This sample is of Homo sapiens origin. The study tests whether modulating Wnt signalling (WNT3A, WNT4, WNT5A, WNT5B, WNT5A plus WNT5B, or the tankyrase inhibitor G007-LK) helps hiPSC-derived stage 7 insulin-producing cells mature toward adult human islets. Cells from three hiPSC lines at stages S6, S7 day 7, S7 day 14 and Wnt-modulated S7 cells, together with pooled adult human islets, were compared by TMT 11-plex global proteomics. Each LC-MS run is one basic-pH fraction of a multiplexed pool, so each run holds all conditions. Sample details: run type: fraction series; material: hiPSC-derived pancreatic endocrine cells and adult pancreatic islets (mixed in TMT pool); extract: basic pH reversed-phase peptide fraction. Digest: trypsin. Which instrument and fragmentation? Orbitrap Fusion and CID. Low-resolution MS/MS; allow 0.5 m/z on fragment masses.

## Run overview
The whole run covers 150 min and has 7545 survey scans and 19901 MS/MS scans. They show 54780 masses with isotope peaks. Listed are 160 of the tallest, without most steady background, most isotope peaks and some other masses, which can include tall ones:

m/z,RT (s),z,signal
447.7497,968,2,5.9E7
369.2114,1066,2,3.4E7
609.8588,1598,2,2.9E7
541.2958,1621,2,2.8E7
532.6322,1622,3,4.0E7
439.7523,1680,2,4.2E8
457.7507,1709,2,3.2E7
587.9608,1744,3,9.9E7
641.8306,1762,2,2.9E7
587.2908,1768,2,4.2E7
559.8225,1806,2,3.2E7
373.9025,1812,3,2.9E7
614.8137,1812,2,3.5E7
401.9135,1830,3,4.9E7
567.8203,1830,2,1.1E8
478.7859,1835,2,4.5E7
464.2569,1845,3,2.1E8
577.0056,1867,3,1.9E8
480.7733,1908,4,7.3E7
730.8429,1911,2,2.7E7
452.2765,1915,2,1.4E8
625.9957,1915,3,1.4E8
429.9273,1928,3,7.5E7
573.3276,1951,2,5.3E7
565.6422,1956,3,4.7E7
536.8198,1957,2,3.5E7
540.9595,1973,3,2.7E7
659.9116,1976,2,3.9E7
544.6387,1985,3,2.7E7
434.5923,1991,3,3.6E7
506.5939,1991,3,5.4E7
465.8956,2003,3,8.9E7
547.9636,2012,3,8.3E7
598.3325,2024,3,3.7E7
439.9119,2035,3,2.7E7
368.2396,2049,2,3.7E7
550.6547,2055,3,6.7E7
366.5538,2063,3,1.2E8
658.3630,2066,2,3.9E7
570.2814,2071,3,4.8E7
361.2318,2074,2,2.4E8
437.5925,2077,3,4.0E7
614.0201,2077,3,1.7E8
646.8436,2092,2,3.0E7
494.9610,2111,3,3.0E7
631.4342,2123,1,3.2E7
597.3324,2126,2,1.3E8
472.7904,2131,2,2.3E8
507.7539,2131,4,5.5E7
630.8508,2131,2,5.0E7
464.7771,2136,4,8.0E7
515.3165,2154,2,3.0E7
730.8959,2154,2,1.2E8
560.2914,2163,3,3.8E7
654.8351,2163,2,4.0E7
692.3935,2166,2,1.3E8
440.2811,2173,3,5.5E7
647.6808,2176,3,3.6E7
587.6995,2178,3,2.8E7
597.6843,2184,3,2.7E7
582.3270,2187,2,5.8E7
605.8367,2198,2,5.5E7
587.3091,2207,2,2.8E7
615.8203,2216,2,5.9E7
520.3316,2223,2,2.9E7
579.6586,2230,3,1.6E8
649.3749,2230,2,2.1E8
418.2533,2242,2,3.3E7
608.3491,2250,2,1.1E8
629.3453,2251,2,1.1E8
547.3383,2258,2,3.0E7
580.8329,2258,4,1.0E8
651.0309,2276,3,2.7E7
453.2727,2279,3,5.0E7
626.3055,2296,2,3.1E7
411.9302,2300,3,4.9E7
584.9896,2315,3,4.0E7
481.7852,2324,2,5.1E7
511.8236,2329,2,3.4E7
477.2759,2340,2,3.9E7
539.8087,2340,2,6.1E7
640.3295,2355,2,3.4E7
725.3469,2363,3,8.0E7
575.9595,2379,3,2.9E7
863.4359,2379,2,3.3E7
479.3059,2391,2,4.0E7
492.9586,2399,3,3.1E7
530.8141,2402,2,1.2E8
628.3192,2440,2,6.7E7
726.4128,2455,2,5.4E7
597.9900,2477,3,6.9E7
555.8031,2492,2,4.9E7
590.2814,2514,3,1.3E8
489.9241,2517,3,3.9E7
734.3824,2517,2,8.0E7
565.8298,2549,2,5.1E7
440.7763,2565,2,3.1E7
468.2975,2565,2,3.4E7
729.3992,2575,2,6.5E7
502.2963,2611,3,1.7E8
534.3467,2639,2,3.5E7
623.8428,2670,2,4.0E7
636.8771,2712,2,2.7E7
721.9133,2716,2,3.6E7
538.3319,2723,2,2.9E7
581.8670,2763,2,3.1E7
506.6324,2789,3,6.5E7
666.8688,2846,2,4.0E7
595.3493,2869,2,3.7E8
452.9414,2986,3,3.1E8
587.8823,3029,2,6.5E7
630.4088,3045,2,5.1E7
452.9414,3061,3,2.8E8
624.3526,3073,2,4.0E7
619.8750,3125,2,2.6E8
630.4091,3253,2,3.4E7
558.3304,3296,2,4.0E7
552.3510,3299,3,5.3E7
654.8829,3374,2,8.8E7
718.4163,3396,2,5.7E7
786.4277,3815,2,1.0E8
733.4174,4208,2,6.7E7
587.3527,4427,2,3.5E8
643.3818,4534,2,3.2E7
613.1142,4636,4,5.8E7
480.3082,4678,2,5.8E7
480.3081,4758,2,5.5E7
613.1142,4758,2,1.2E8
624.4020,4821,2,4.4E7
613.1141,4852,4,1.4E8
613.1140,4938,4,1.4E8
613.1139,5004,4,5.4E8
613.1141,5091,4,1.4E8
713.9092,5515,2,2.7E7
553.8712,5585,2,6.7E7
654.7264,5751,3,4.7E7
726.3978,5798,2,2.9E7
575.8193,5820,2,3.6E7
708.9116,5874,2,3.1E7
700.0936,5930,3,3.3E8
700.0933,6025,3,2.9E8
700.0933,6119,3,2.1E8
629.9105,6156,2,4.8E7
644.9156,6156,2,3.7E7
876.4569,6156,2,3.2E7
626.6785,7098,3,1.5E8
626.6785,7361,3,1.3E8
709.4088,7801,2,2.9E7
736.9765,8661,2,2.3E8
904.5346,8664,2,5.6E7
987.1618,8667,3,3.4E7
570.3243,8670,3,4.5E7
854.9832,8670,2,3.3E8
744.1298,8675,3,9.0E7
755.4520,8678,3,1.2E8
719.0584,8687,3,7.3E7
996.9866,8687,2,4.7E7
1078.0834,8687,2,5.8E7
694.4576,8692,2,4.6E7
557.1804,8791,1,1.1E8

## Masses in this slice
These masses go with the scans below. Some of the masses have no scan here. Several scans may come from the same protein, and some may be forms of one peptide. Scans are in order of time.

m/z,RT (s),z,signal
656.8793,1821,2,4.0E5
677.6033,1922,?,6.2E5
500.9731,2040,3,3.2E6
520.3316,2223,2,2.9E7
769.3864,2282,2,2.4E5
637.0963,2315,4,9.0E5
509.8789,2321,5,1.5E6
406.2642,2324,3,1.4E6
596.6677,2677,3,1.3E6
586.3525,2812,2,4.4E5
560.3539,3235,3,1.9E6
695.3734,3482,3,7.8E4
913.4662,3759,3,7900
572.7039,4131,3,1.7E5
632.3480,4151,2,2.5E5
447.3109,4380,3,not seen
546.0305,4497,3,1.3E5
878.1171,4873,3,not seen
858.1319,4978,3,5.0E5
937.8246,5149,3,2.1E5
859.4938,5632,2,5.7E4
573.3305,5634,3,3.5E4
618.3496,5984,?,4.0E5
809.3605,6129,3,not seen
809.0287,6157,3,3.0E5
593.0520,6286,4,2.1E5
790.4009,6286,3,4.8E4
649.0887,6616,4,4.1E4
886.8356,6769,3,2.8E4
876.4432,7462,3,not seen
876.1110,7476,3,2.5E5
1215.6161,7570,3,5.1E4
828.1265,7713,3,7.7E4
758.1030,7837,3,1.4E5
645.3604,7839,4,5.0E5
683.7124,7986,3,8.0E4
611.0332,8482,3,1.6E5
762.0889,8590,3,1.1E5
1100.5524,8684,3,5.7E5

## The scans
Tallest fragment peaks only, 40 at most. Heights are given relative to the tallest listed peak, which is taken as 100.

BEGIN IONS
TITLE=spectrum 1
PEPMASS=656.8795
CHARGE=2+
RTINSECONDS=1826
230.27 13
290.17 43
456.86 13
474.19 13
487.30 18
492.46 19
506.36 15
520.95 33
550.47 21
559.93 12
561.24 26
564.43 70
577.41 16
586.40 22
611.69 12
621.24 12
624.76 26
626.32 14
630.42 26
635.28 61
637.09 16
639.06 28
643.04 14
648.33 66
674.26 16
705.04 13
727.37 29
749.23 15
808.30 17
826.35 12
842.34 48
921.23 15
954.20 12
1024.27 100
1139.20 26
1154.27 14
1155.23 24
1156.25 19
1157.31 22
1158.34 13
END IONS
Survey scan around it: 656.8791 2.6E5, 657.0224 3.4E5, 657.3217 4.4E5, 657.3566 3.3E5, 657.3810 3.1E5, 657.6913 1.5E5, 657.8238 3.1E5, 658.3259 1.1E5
Shortlist:
  [+229.1629]-EQVYTSK[+229.1629]	high
Peak assignments: 564.43 [y3], 727.37 [y4], 826.35 [y5], 487.30 [b2], 586.40 [b3], 749.23 [b4], 648.33 [prec-H2O²⁺]

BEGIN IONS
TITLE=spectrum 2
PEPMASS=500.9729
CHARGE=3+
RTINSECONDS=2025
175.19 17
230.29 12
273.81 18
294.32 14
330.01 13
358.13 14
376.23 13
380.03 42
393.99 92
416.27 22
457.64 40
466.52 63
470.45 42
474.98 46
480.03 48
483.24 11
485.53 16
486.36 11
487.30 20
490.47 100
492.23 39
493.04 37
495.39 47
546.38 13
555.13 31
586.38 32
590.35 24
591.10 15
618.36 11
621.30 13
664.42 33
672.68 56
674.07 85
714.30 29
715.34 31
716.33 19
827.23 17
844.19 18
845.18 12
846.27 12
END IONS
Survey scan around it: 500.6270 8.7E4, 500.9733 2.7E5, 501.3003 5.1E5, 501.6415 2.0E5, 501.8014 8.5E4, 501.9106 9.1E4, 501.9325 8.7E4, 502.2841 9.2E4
Shortlist:
  [+229.1629]-K[+229.1629]AQPPQAFR	very high
Peak assignments: 175.19 [y1], 618.36 [y5], 715.34 [y6], 358.13 [y6²⁺], 457.64 [y8²⁺], 294.32 [b1²⁺], 330.01 [b2²⁺], 393.99 [b3²⁺], 555.13 [b6²⁺], 590.35 [b7²⁺], 376.23 [y3-NH3], 495.39 [prec-H2O³⁺], 716.33 [y6 iso1]

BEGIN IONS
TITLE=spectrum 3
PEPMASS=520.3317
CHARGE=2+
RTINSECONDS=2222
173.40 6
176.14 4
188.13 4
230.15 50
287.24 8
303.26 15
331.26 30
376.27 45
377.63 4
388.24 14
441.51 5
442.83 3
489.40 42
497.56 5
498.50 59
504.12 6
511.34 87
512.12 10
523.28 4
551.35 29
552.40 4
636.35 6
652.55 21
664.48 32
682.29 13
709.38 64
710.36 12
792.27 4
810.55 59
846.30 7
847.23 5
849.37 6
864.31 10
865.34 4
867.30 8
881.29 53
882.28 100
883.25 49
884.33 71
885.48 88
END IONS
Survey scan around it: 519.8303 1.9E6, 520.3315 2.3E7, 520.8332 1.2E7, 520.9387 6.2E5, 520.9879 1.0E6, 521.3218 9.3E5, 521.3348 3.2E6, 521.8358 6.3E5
Shortlist: unknown

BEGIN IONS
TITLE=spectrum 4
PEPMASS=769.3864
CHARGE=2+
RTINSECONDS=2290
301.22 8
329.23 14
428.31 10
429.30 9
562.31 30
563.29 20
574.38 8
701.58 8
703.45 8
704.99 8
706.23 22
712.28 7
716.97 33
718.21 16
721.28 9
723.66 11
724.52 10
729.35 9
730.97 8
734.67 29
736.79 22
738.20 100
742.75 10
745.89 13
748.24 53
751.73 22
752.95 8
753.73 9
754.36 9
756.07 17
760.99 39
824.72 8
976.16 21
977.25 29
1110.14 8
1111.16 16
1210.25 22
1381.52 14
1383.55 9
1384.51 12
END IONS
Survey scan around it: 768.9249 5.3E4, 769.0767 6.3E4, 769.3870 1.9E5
Shortlist:
  [+229.1629]-VVTTC[+57.0215]ADC[+57.0215]NLR	high
Peak assignments: 562.31 [y4], 748.24 [y6], 329.23 [b1], 428.31 [b2], 301.22 [a1]

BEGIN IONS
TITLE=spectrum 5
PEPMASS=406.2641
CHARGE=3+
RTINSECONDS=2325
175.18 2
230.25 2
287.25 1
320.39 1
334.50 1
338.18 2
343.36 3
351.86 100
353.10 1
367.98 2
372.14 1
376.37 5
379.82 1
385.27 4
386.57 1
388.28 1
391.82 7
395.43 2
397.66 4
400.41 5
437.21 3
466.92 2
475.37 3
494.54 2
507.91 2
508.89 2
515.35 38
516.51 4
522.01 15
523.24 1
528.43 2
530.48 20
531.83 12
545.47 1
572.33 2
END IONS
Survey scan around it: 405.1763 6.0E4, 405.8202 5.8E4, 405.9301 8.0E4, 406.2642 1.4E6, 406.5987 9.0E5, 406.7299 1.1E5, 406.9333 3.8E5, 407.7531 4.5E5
Shortlist:
  [+229.1629]-GLDGLK[+229.1629]R	high
  [+229.1629]-GEVGK[+229.1629]LR	very low
Different peptides fit this precursor.
Peak assignments (top candidate): 175.18 [y1], 351.86 [y4²⁺], 515.35 [b3], 572.33 [b4], 522.01 [b6²⁺], 516.51 [b3 iso1]

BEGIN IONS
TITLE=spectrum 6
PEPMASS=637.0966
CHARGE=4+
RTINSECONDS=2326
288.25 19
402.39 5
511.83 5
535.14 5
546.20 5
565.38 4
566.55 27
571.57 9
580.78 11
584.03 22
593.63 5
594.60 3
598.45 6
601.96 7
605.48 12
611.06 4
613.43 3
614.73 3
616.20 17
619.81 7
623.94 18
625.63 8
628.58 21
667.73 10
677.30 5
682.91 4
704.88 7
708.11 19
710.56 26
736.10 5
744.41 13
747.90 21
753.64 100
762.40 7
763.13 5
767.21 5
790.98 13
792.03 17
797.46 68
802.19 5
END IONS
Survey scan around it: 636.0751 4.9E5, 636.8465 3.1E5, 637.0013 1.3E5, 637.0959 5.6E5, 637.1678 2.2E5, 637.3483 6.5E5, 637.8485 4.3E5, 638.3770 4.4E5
Shortlist:
  [+229.1629]-K[+229.1629]SEVNDK[+229.1629]NHEMEEIR	very high
Peak assignments: 288.25 [y2], 546.20 [y4], 677.30 [y5], 708.11 [y9²⁺], 402.39 [b3²⁺], 566.55 [b6²⁺], 802.19 [b8²⁺], 580.78 [b9³⁺], 623.94 [b10³⁺], 667.73 [b11³⁺], 710.56 [b12³⁺], 753.64 [b13³⁺]

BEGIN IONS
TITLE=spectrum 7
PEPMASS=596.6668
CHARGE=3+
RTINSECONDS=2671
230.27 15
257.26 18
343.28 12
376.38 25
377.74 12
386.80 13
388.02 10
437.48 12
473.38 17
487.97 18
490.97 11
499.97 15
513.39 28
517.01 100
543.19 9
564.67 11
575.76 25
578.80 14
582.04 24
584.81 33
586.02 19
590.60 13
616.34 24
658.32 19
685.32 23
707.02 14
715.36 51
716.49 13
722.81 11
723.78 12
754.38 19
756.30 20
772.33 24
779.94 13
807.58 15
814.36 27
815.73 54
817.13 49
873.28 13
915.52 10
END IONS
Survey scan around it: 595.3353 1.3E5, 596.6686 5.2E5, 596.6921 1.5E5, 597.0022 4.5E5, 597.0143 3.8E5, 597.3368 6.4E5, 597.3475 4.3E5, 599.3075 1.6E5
Shortlist:
  [+229.1629]-DASLVVTTSGDHK[+229.1629]	very high
Peak assignments: 513.39 [y2], 257.26 [y2²⁺], 685.32 [y4], 343.28 [y4²⁺], 772.33 [y5], 386.80 [y5²⁺], 873.28 [y6], 437.48 [y6²⁺], 487.97 [y7²⁺], 722.81 [y12²⁺], 616.34 [b4], 715.36 [b5], 814.36 [b6], 915.52 [b7], 707.02 [b12²⁺], 754.38 [y5-H2O], 499.97 [b8-H2O²⁺], 590.60 [prec-H2O³⁺], 716.49 [b5 iso1]

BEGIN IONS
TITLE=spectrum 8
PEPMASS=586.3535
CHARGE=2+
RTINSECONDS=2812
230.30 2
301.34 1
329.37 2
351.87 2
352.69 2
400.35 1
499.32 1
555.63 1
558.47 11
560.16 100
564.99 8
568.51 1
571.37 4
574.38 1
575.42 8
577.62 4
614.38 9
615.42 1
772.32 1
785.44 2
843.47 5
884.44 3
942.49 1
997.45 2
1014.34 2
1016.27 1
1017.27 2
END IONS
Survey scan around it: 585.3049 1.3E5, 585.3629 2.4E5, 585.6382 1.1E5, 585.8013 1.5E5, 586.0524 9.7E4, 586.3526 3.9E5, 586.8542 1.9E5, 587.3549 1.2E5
Shortlist:
  [+229.1629]-VAVDGNVIR	very high
Peak assignments: 558.47 [y5], 843.47 [y8], 614.38 [b4], 785.44 [b6], 884.44 [b7], 997.45 [b8], 577.62 [prec-H2O²⁺], 615.42 [b4 iso1]

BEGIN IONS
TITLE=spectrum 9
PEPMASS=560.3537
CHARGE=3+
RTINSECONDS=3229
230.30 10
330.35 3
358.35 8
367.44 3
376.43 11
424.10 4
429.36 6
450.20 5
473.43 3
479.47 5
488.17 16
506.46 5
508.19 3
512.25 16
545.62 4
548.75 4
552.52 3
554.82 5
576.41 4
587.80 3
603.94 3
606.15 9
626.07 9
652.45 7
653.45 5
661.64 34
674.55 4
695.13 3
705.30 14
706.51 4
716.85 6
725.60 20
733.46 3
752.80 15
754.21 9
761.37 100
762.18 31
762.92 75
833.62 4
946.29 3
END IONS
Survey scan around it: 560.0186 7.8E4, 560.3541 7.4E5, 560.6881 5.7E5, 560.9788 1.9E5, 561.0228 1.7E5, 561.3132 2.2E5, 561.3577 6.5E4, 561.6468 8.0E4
Shortlist:
  [+229.1629]-QAFEQIK[+229.1629]K[+229.1629]	very high
Peak assignments: 376.43 [y1], 367.44 [y2²⁺], 488.17 [y4²⁺], 552.52 [y5²⁺], 626.07 [y6²⁺], 661.64 [y7²⁺], 358.35 [b1], 429.36 [b2], 576.41 [b3], 833.62 [b5], 330.35 [a1]

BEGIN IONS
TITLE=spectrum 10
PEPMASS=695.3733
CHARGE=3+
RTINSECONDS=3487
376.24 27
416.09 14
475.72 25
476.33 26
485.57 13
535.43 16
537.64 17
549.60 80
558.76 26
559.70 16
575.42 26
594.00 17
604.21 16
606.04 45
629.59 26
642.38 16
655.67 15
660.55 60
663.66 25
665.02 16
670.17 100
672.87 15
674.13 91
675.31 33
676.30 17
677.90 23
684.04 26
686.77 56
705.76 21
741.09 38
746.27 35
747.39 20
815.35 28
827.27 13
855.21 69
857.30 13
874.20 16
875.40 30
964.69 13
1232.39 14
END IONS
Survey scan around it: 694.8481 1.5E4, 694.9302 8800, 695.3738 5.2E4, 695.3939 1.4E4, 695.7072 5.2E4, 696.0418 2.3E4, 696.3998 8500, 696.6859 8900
Shortlist:
  [+229.1629]-RGLSNPNELQAAIDSNR	high
Peak assignments: 376.24 [y3], 604.21 [y5], 746.27 [y7], 558.76 [y10²⁺], 549.60 [b8²⁺], 606.04 [b9²⁺], 670.17 [b10²⁺], 705.76 [b11²⁺], 741.09 [b12²⁺], 855.21 [b14²⁺], 747.39 [y7 iso1]

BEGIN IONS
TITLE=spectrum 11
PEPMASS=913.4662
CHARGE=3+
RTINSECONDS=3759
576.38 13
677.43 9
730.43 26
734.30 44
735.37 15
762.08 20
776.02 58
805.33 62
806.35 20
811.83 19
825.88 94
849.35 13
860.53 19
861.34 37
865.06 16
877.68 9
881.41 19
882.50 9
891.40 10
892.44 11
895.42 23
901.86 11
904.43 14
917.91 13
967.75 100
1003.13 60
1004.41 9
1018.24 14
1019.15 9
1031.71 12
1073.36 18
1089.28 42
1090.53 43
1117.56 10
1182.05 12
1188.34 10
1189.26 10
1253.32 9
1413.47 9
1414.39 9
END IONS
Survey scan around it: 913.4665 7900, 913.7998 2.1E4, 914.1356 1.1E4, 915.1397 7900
Shortlist:
  [+229.1629]-AQVSDSATYTC[+57.0215]HVANVAGTAEK[+229.1629]	very high
Peak assignments: 576.38 [y3], 677.43 [y4], 734.30 [y5], 805.33 [y6], 904.43 [y7], 1018.24 [y8], 1089.28 [y9], 1188.34 [y10], 730.43 [b5], 1253.32 [b10], 1413.47 [b11], 776.02 [b12²⁺], 825.88 [b13²⁺], 861.34 [b14²⁺], 917.91 [b15²⁺], 967.75 [b16²⁺], 1003.13 [b17²⁺], 1031.71 [b18²⁺], 1117.56 [b20²⁺], 1182.05 [b21²⁺], 735.37 [y5 iso1], 806.35 [y6 iso1], 1019.15 [y8 iso1], 1189.26 [y10 iso1], 1414.39 [b11 iso1]

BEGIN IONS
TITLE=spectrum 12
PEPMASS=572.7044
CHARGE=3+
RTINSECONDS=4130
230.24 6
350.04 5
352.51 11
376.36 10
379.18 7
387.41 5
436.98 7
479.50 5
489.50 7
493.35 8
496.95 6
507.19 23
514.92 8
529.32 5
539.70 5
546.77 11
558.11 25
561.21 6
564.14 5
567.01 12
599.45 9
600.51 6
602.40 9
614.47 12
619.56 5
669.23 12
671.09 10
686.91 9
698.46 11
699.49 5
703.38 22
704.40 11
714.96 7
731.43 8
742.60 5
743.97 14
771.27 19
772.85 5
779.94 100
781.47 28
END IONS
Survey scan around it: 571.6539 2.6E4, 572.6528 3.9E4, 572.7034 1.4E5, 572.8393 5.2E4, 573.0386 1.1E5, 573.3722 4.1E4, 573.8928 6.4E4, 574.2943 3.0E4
Shortlist:
  [+229.1629]-NNGK[+229.1629]IELIK[+229.1629]	very high
Peak assignments: 376.36 [y1], 489.50 [y2], 602.40 [y3], 731.43 [y4], 686.91 [y8²⁺], 436.98 [b4²⁺], 493.35 [b5²⁺], 558.11 [b6²⁺], 614.47 [b7²⁺], 671.09 [b8²⁺], 567.01 [prec-H2O³⁺]

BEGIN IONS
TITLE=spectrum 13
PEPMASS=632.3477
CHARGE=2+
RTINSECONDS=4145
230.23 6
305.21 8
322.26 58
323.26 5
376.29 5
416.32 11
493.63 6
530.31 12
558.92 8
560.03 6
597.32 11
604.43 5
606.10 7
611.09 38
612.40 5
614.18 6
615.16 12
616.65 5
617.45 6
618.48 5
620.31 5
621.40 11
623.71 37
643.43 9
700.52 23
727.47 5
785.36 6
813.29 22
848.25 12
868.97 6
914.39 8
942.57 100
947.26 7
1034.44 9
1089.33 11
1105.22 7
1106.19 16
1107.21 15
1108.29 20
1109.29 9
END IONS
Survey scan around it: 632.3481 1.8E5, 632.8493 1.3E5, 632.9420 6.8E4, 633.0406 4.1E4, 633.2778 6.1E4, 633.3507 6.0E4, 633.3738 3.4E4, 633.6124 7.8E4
Shortlist:
  [+229.1629]-GENLGLEFR	very high
Peak assignments: 322.26 [y2], 621.40 [y5], 416.32 [b2], 530.31 [b3], 643.43 [b4], 700.52 [b5], 942.57 [b7], 305.21 [y2-NH3], 604.43 [y5-NH3], 623.71 [prec-H2O²⁺]

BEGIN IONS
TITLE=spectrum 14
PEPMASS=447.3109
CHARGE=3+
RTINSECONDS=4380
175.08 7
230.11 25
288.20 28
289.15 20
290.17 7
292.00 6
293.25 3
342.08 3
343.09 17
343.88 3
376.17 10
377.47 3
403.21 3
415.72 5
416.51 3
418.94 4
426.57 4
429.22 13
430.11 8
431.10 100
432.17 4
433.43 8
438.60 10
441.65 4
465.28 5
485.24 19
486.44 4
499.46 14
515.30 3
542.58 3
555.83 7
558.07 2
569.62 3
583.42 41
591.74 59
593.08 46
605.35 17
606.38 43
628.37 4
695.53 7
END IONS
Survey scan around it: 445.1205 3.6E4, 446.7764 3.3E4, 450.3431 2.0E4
Shortlist:
  [+229.1629]-LAAPLLK[+229.1629]R	high
Peak assignments: 175.08 [y1], 499.46 [y7²⁺], 343.09 [b1], 485.24 [b3], 695.53 [b5], 583.42 [b7²⁺], 515.30 [y2-NH3], 628.37 [y3-NH3]

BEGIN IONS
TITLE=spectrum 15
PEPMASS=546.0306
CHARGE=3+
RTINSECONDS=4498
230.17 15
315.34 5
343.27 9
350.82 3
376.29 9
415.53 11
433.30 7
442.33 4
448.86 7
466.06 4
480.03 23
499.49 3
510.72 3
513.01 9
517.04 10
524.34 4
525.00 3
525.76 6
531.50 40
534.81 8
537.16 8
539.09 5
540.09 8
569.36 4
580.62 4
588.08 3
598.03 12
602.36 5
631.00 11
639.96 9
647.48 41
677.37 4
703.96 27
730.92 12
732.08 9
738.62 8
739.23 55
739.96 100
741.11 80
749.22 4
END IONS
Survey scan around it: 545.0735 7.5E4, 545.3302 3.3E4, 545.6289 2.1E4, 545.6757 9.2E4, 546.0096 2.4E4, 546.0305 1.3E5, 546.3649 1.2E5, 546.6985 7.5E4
Shortlist:
  [+229.1629]-IVGLQYK[+229.1629]K[+229.1629]	very high
Peak assignments: 376.29 [y1], 448.86 [y3²⁺], 513.01 [y4²⁺], 569.36 [y5²⁺], 598.03 [y6²⁺], 647.48 [y7²⁺], 343.27 [b1], 442.33 [b2], 499.49 [b3], 631.00 [b7²⁺], 315.34 [a1]

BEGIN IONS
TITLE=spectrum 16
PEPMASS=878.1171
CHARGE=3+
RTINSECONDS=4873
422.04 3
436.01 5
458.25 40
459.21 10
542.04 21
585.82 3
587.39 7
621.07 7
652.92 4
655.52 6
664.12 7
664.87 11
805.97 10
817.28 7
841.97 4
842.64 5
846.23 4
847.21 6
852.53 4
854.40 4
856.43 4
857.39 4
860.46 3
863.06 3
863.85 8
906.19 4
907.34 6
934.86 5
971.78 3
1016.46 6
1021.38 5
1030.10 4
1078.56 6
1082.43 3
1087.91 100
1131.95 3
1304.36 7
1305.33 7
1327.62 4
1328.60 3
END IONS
Shortlist: no peptide assigned

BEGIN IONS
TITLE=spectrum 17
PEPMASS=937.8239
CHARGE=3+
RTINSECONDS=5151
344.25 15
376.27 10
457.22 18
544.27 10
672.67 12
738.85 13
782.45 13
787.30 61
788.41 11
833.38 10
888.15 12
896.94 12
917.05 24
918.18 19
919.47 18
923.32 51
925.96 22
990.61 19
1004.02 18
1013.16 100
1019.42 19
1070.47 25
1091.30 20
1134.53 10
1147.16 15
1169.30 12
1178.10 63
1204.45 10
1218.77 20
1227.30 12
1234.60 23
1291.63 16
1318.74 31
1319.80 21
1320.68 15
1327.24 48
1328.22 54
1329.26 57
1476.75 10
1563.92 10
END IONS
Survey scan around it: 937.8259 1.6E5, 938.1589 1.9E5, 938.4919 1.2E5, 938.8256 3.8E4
Shortlist:
  [+229.1629]-NISQDMTQTSGTNLTSEELRK[+229.1629]	very high
Peak assignments: 376.27 [y1], 990.61 [y6], 1204.45 [y8], 1318.74 [y9], 1476.75 [y11], 738.85 [y11²⁺], 1563.92 [y12], 782.45 [y12²⁺], 833.38 [y13²⁺], 896.94 [y14²⁺], 1013.16 [y16²⁺], 1070.47 [y17²⁺], 1134.53 [y18²⁺], 1178.10 [y19²⁺], 1234.60 [y20²⁺], 344.25 [b1], 457.22 [b2], 544.27 [b3], 787.30 [b5], 1218.77 [b20²⁺], 888.15 [y14-H2O²⁺], 1004.02 [y16-H2O²⁺], 1019.42 [b7 or b17²⁺], 788.41 [b5 iso1], 1319.80 [y9 iso1]

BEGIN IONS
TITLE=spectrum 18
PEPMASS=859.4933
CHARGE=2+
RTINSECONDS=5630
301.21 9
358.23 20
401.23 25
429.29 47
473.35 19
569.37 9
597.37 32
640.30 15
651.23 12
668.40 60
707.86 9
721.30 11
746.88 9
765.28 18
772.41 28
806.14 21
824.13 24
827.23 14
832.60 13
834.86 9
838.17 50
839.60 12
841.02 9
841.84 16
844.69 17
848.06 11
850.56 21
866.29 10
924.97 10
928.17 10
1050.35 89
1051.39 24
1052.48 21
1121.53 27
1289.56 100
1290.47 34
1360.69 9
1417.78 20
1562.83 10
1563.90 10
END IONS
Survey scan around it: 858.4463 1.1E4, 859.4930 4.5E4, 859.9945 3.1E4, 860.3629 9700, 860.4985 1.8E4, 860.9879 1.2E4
Shortlist:
  [+229.1629]-AGAPAAPSPPALELAR	high
Peak assignments: 1050.35 [y10], 1121.53 [y11], 1289.56 [y13], 1360.69 [y14], 1417.78 [y15], 301.21 [b1], 358.23 [b2], 429.29 [b3], 597.37 [b5], 668.40 [b6], 401.23 [a3], 569.37 [a5], 850.56 [prec-H2O²⁺], 1051.39 [y10 iso1], 1290.47 [y13 iso1]

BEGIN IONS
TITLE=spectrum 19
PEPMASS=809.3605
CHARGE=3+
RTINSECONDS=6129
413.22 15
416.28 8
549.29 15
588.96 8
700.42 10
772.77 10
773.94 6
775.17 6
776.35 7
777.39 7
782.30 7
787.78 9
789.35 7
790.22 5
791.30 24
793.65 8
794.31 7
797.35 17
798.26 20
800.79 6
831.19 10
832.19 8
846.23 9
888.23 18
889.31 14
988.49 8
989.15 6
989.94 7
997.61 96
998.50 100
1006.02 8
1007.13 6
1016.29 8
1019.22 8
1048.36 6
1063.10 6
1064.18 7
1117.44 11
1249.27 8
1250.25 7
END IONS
Shortlist:
  [+229.1629]-ADPDFAC[+57.0215]GWC[+57.0215]QGPGQC[+57.0215]TLR via the M+1 peak	high
Peak assignments: 549.29 [y4], 831.19 [y7], 888.23 [y8], 1016.29 [y9], 588.96 [y10²⁺], 775.17 [b5], 1249.27 [b9], 798.26 [b12²⁺], 1019.22 [b16²⁺], 416.28 [y7²⁺ or b2], 846.23 [b6 or b13²⁺], 889.31 [y8 iso1], 1250.25 [b9 iso1]

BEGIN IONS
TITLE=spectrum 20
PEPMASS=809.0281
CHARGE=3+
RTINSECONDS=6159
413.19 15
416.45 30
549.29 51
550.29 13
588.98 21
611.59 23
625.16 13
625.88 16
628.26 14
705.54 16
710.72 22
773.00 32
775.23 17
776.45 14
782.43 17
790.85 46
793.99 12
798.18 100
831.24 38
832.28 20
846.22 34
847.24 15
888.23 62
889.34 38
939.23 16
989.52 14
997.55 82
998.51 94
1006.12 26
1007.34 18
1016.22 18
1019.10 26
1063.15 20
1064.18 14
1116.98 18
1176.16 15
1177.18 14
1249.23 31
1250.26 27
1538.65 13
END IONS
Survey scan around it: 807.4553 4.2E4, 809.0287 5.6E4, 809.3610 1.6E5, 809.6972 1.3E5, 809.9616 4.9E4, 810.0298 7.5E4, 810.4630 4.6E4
Shortlist:
  [+229.1629]-ADPDFAC[+57.0215]GWC[+57.0215]QGPGQC[+57.0215]TLR	very high
Peak assignments: 549.29 [y4], 831.24 [y7], 888.23 [y8], 1016.22 [y9], 1176.16 [y10], 588.98 [y10²⁺], 710.72 [y12²⁺], 628.26 [b4], 775.23 [b5], 1006.12 [b7], 1249.23 [b9], 625.16 [b9²⁺], 705.54 [b10²⁺], 798.18 [b12²⁺], 939.23 [b15²⁺], 1019.10 [b16²⁺], 1116.98 [b18-H2O²⁺], 846.22 [b6 or b13²⁺], 1063.15 [b8 or y18²⁺], 550.29 [y4 iso1], 832.28 [y7 iso1], 889.34 [y8 iso1], 1177.18 [y10 iso1], 1250.26 [b9 iso1]

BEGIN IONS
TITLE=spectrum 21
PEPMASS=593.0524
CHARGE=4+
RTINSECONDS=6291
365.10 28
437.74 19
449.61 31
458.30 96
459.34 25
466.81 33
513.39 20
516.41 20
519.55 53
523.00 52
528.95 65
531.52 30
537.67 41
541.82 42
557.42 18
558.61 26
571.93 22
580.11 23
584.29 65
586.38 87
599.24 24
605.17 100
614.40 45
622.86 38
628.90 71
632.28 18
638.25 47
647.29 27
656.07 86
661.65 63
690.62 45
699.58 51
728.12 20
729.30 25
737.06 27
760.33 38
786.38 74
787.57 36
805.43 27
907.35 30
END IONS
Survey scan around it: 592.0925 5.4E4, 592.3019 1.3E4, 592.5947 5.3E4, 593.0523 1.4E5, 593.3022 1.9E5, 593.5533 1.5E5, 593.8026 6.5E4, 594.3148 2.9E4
Shortlist:
  [+229.1629]-DGSTAVHFEHSWGDGVAVLR	very high
Peak assignments: 458.30 [y4], 557.42 [y5], 614.40 [y6], 729.30 [y7], 786.38 [y8], 737.06 [y13²⁺], 805.43 [y14²⁺], 760.33 [b6], 523.00 [b8²⁺], 656.07 [b10²⁺], 437.74 [b10³⁺], 699.58 [b11²⁺], 466.81 [b11³⁺], 907.35 [b15²⁺], 605.17 [b15³⁺], 638.25 [b16³⁺], 599.24 [y11²⁺ or b15-H2O³⁺], 459.34 [y4 iso1], 787.57 [y8 iso1]

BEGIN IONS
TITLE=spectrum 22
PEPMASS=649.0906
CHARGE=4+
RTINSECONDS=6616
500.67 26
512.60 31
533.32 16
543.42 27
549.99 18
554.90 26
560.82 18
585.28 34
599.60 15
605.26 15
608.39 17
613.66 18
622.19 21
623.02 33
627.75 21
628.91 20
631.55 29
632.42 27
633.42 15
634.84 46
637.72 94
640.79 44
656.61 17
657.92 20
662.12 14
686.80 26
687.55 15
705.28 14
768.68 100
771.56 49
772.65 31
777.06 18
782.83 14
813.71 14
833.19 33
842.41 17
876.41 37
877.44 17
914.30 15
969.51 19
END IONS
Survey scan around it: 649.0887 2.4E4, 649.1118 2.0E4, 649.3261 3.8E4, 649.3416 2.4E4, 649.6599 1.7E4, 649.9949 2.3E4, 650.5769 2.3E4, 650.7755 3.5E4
Shortlist:
  [+229.1629]-VTLLDASEYEC[+57.0215]EVEK[+229.1629]HGR	high
Peak assignments: 686.80 [y9²⁺], 768.68 [y10²⁺], 512.60 [y10³⁺], 833.19 [y11²⁺], 876.41 [y12²⁺], 969.51 [y14²⁺], 543.42 [b3], 656.61 [b4], 771.56 [b5], 842.41 [b6], 772.65 [b5 iso1]

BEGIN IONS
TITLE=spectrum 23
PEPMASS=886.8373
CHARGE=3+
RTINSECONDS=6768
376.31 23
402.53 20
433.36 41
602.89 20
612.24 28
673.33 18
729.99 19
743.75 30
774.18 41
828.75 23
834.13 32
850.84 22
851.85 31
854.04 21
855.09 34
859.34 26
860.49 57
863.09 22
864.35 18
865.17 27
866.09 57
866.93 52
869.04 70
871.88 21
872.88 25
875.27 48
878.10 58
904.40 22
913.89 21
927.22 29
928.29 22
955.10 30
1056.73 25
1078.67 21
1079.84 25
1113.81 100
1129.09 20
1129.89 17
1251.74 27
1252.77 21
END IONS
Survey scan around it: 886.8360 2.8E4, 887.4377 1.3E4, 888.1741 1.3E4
Shortlist:
  [+229.1629]-GDTPVLDK[+229.1629]GQGEVATIAN[+0.9840]GK[+229.1629]	low
Peak assignments: 376.31 [y1], 433.36 [y2], 1078.67 [y17²⁺], 1129.09 [y18²⁺], 828.75 [b12²⁺], 878.10 [b13²⁺], 913.89 [b14²⁺], 1113.81 [b18²⁺], 869.04 [b13-H2O²⁺], 955.10 [b15-H2O²⁺], 904.40 [y7 or b14-H2O²⁺]

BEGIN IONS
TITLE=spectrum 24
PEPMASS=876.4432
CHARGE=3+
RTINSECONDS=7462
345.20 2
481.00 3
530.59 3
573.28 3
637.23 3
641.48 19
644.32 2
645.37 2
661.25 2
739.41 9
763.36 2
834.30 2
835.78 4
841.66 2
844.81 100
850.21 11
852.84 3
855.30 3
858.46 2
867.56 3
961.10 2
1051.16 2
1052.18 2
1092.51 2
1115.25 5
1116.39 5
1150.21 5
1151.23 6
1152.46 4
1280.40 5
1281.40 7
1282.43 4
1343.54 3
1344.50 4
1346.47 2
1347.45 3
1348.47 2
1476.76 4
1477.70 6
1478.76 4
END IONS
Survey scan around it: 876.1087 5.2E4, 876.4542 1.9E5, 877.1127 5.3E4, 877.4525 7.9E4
Shortlist: no confident match

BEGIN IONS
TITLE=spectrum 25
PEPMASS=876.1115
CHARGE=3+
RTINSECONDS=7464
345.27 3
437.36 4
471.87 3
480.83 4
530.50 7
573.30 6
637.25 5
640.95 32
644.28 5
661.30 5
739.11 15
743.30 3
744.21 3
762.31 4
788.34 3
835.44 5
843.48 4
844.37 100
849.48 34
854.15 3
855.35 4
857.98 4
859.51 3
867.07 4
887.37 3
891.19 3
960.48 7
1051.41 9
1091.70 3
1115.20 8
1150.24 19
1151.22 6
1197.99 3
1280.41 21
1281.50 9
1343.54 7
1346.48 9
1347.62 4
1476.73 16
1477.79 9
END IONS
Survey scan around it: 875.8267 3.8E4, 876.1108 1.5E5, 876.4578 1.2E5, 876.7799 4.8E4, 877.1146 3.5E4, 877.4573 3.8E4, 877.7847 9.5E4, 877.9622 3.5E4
Shortlist:
  [+229.1629]-SVNMTEC[+57.0215]VPVPSSEHVAEIVGR	very high
Peak assignments: 573.30 [y5], 743.30 [y7], 1280.41 [y12], 640.95 [y12²⁺], 1476.73 [y14], 739.11 [y14²⁺], 788.34 [y15²⁺], 661.30 [b4], 762.31 [b5], 1051.41 [b7], 1346.48 [b10], 1197.99 [b20²⁺], 859.51 [y16-H2O²⁺], 1281.50 [y12 iso1], 1347.62 [b10 iso1], 1477.79 [y14 iso1]

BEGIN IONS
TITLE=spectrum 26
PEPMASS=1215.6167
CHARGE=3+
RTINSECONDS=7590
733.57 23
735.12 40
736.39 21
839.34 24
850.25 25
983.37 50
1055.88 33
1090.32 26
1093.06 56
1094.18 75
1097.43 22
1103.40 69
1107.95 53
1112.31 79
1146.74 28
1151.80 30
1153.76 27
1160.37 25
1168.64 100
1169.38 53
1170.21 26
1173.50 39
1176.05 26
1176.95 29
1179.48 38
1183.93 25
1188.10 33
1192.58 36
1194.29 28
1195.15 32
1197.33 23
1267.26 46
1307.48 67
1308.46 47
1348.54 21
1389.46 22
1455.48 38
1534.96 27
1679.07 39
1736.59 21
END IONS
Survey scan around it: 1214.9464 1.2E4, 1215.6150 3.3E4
Shortlist:
  [+229.1629]-GTEGHQGPLTC[+57.0215]VAANQDGSLILTGSVDC[+57.0215]QAK[+229.1629] via the M+2 peak	high
Peak assignments: 735.12 [y4], 850.25 [y5], 1093.06 [y8], 1194.29 [y9], 1307.48 [y10], 1679.07 [y30²⁺], 733.57 [b12²⁺], 983.37 [b17²⁺], 1055.88 [b19²⁺], 1112.31 [b20²⁺], 1168.64 [b21²⁺], 839.34 [b6 or y14²⁺], 1534.96 [y27²⁺ or b28²⁺], 1308.46 [y10 iso1]

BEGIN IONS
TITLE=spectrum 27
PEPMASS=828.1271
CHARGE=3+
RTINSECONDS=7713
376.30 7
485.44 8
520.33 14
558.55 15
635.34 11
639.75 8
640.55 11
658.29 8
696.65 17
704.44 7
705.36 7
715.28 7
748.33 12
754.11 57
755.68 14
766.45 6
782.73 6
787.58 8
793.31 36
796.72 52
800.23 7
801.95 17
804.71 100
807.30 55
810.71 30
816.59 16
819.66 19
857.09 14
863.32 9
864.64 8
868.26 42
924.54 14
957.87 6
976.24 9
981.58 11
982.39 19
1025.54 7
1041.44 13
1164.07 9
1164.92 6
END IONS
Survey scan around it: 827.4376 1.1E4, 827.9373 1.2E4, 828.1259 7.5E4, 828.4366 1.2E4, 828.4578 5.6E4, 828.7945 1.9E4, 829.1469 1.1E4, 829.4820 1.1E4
Shortlist:
  [+229.1629]-GDK[+229.1629]QVEYLDLDLDSGK[+229.1629]	very high
Peak assignments: 376.30 [y1], 520.33 [y3], 635.34 [y4], 748.33 [y5], 863.32 [y6], 976.24 [y7], 1041.44 [y14²⁺], 558.55 [b6²⁺], 639.75 [b7²⁺], 696.65 [b8²⁺], 754.11 [b9²⁺], 810.71 [b10²⁺], 868.26 [b11²⁺], 924.54 [b12²⁺], 982.39 [b13²⁺], 1025.54 [b14²⁺]

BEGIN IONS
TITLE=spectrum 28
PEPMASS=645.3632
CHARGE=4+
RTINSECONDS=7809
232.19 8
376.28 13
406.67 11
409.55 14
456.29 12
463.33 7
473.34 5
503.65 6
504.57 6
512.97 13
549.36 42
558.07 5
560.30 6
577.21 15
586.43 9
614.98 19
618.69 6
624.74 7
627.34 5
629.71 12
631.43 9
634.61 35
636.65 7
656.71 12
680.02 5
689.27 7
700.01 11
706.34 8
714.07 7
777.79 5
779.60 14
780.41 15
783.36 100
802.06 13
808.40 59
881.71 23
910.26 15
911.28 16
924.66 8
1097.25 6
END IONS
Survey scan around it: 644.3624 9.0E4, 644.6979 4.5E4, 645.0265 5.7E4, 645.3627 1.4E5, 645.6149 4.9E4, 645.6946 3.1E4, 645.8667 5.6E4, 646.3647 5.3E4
Shortlist:
  [+229.1629]-SGK[+229.1629]PPINDMFTDLK[+229.1629]DGR	moderate
Peak assignments: 232.19 [y2], 409.55 [y5²⁺], 656.71 [y9²⁺], 714.07 [y10²⁺], 924.66 [y14²⁺], 463.33 [b5²⁺], 577.21 [b7²⁺], 634.61 [b8²⁺], 700.01 [b9²⁺], 881.71 [b12²⁺], 783.36 [b15³⁺]

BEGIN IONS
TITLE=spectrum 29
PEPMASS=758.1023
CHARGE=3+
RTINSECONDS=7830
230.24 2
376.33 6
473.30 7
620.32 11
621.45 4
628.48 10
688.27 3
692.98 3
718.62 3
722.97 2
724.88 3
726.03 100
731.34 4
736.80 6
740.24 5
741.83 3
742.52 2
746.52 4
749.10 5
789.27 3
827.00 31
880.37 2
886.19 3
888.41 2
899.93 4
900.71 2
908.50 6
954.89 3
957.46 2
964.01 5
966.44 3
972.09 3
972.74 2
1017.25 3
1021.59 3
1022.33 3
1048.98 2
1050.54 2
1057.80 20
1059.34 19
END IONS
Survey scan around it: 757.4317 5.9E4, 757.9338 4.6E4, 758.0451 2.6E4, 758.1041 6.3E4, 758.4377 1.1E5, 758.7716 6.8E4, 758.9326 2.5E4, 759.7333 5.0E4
Shortlist:
  [+229.1629]-VQGFQVEYK[+229.1629]DFPK[+229.1629]	very high
Peak assignments: 376.33 [y1], 473.30 [y2], 620.32 [y3], 628.48 [y6²⁺], 692.98 [y7²⁺], 742.52 [y8²⁺], 908.50 [y11²⁺], 972.74 [y12²⁺], 789.27 [b5], 888.41 [b6], 827.00 [b10²⁺], 621.45 [y3 iso1]

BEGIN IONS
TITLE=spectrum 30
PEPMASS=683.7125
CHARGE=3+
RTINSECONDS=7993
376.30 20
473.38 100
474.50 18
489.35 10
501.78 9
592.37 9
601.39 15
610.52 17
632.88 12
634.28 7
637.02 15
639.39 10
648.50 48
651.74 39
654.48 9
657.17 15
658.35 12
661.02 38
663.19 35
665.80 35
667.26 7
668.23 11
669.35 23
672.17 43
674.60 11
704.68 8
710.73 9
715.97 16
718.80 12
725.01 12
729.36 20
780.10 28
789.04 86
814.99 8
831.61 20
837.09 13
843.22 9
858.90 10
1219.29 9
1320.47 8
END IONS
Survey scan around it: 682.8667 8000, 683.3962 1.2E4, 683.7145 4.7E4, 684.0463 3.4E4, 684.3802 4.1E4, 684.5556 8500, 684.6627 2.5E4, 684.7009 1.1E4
Shortlist:
  [+229.1629]-FGQVGLC[+57.0215]DLTQQPK[+229.1629]	very high
Peak assignments: 376.30 [y1], 473.38 [y2], 601.39 [y3], 729.36 [y4], 837.09 [y13²⁺], 831.61 [b6], 610.52 [b9²⁺], 1320.47 [b10], 661.02 [b10²⁺], 725.01 [b11²⁺], 789.04 [b12²⁺], 651.74 [b10-H2O²⁺], 715.97 [b11-H2O²⁺], 780.10 [b12-H2O²⁺], 474.50 [y2 iso1]

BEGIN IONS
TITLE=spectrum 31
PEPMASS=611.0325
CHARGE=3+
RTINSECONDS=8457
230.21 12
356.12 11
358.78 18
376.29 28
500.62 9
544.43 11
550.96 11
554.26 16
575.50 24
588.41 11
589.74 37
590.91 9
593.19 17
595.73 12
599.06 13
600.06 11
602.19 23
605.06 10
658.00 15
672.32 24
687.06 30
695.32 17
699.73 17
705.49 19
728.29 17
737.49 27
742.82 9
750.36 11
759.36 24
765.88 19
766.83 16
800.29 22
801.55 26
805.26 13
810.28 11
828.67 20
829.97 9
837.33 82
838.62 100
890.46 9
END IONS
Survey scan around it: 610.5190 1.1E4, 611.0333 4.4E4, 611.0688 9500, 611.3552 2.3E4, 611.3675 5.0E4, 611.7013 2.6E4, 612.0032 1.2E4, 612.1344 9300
Shortlist:
  [+229.1629]-ASEAVLWEALRK[+229.1629]	very high
Peak assignments: 358.78 [y4²⁺], 658.00 [y9²⁺], 765.88 [y11²⁺], 687.06 [b5], 800.29 [b6], 728.29 [b11²⁺], 376.29 [y1 or y7-H2O³⁺], 605.06 [prec-H2O³⁺]

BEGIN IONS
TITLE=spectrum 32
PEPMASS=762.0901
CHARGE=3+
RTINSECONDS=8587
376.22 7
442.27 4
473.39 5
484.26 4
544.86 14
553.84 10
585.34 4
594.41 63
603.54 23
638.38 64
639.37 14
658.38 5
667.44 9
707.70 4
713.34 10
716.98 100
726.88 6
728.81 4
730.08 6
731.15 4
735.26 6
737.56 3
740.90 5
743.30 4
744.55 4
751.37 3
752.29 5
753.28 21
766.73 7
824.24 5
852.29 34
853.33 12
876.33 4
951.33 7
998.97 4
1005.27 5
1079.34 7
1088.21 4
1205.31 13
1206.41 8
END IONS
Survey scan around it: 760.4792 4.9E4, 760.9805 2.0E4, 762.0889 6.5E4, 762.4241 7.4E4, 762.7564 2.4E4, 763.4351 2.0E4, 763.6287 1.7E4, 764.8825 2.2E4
Shortlist:
  [+229.1629]-GNALQYETVQVVDPGPVLR	very high
Peak assignments: 484.26 [y4], 638.38 [y6], 753.28 [y7], 852.29 [y8], 951.33 [y9], 1079.34 [y10], 585.34 [b4], 713.34 [b5], 876.33 [b6], 1005.27 [b7], 553.84 [b8²⁺], 1205.31 [b9], 603.54 [b9²⁺], 667.44 [b10²⁺], 716.98 [b11²⁺], 998.97 [b17²⁺], 735.26 [y7-H2O], 594.41 [b9-H2O²⁺], 707.70 [b11-H2O²⁺], 639.37 [y6 iso1], 853.33 [y8 iso1], 1206.41 [b9 iso1]

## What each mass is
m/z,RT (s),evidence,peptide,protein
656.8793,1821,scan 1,[+229.1629]-EQVYTSK[+229.1629],PLXNA4
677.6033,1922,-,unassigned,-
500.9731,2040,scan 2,[+229.1629]-K[+229.1629]AQPPQAFR,ARID3A
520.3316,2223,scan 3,unassigned,-
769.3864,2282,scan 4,[+229.1629]-VVTTC[+57.0215]ADC[+57.0215]NLR,WDR76
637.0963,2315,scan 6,[+229.1629]-K[+229.1629]SEVNDK[+229.1629]NHEMEEIR,SMC1A
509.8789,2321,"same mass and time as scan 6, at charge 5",[+229.1629]-K[+229.1629]SEVNDK[+229.1629]NHEMEEIR,SMC1A
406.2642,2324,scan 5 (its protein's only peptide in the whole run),[+229.1629]-GLDGLK[+229.1629]R,MID1 (or a close relative) (rests on one peptide)
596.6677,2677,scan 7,[+229.1629]-DASLVVTTSGDHK[+229.1629],AAMP
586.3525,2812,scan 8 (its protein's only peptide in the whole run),[+229.1629]-VAVDGNVIR,ZEB1 (rests on one peptide)
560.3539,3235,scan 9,[+229.1629]-QAFEQIK[+229.1629]K[+229.1629],SMC1A
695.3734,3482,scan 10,[+229.1629]-RGLSNPNELQAAIDSNR,ARID3A
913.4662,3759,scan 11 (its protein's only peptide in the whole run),[+229.1629]-AQVSDSATYTC[+57.0215]HVANVAGTAEK[+229.1629],HMCN1 (rests on one peptide)
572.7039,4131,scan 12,[+229.1629]-NNGK[+229.1629]IELIK[+229.1629],EIF3B
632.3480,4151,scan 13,[+229.1629]-GENLGLEFR,PLXNA4
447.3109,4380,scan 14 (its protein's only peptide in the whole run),[+229.1629]-LAAPLLK[+229.1629]R,ALDH18A1 (rests on one peptide)
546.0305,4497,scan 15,[+229.1629]-IVGLQYK[+229.1629]K[+229.1629],TOP2B (or a close relative)
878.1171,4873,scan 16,unassigned,-
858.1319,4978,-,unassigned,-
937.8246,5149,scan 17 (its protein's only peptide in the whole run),[+229.1629]-NISQDMTQTSGTNLTSEELRK[+229.1629],ATXN3 (rests on one peptide)
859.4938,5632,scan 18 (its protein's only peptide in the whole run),[+229.1629]-AGAPAAPSPPALELAR,XXYLT1 (rests on one peptide)
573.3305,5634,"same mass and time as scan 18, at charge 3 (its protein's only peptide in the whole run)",[+229.1629]-AGAPAAPSPPALELAR,XXYLT1 (rests on one peptide)
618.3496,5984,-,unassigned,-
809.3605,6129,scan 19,[+229.1629]-ADPDFAC[+57.0215]GWC[+57.0215]QGPGQC[+57.0215]TLR via the M+1 peak,PLXNA4
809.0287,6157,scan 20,[+229.1629]-ADPDFAC[+57.0215]GWC[+57.0215]QGPGQC[+57.0215]TLR,PLXNA4
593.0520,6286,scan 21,[+229.1629]-DGSTAVHFEHSWGDGVAVLR,CPT2
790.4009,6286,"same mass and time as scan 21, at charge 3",[+229.1629]-DGSTAVHFEHSWGDGVAVLR,CPT2
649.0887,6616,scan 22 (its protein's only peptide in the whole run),[+229.1629]-VTLLDASEYEC[+57.0215]EVEK[+229.1629]HGR,EPB41L1 (rests on one peptide)
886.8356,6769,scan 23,[+229.1629]-GDTPVLDK[+229.1629]GQGEVATIAN[+0.9840]GK[+229.1629] (uncertain),"MAPK8IP3, if the peptide is right"
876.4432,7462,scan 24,unassigned,-
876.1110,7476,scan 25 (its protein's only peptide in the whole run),[+229.1629]-SVNMTEC[+57.0215]VPVPSSEHVAEIVGR,MEX3D (or a close relative) (rests on one peptide)
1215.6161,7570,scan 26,[+229.1629]-GTEGHQGPLTC[+57.0215]VAANQDGSLILTGSVDC[+57.0215]QAK[+229.1629] via the M+2 peak,AAMP
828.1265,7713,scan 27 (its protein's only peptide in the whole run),[+229.1629]-GDK[+229.1629]QVEYLDLDLDSGK[+229.1629],GAB1 (rests on one peptide)
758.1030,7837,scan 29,[+229.1629]-VQGFQVEYK[+229.1629]DFPK[+229.1629],STAU1
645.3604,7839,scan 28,[+229.1629]-SGK[+229.1629]PPINDMFTDLK[+229.1629]DGR (uncertain),"UTRN, if the peptide is right"
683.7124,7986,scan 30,[+229.1629]-FGQVGLC[+57.0215]DLTQQPK[+229.1629],WDR76
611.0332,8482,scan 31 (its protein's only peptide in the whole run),[+229.1629]-ASEAVLWEALRK[+229.1629],MAGED1 (or a close relative) (rests on one peptide)
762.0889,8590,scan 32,[+229.1629]-GNALQYETVQVVDPGPVLR,PLXNA4
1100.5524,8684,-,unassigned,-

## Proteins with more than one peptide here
- Scans 1, 13, 19, 20 and 32: 4 peptides of Plexin-A4 (PLXNA4, Q9HCM2). These scans cover residues 273-279, 465-483, 817-835 and 880-888 of its 1894 residues.
- Scans 2 and 10: 2 peptides of AT-rich interactive domain-containing protein 3A (ARID3A, Q99856). These scans cover residues 176-184 and 330-346 of its 593 residues.
- Scans 4 and 30: 2 peptides of WD repeat-containing protein 76 (WDR76, Q9H967). These scans cover residues 336-349 and 511-521 of its 626 residues.
- Scans 6 and 9: 2 peptides of Structural maintenance of chromosomes protein 1A (SMC1A, Q14683). These scans cover residues 881-895 and 1057-1064 of its 1233 residues.
- Scans 7 and 26: 2 peptides of Angio-associated migratory cell protein (AAMP, Q13685). These scans cover residues 255-285 and 411-423 of its 434 residues.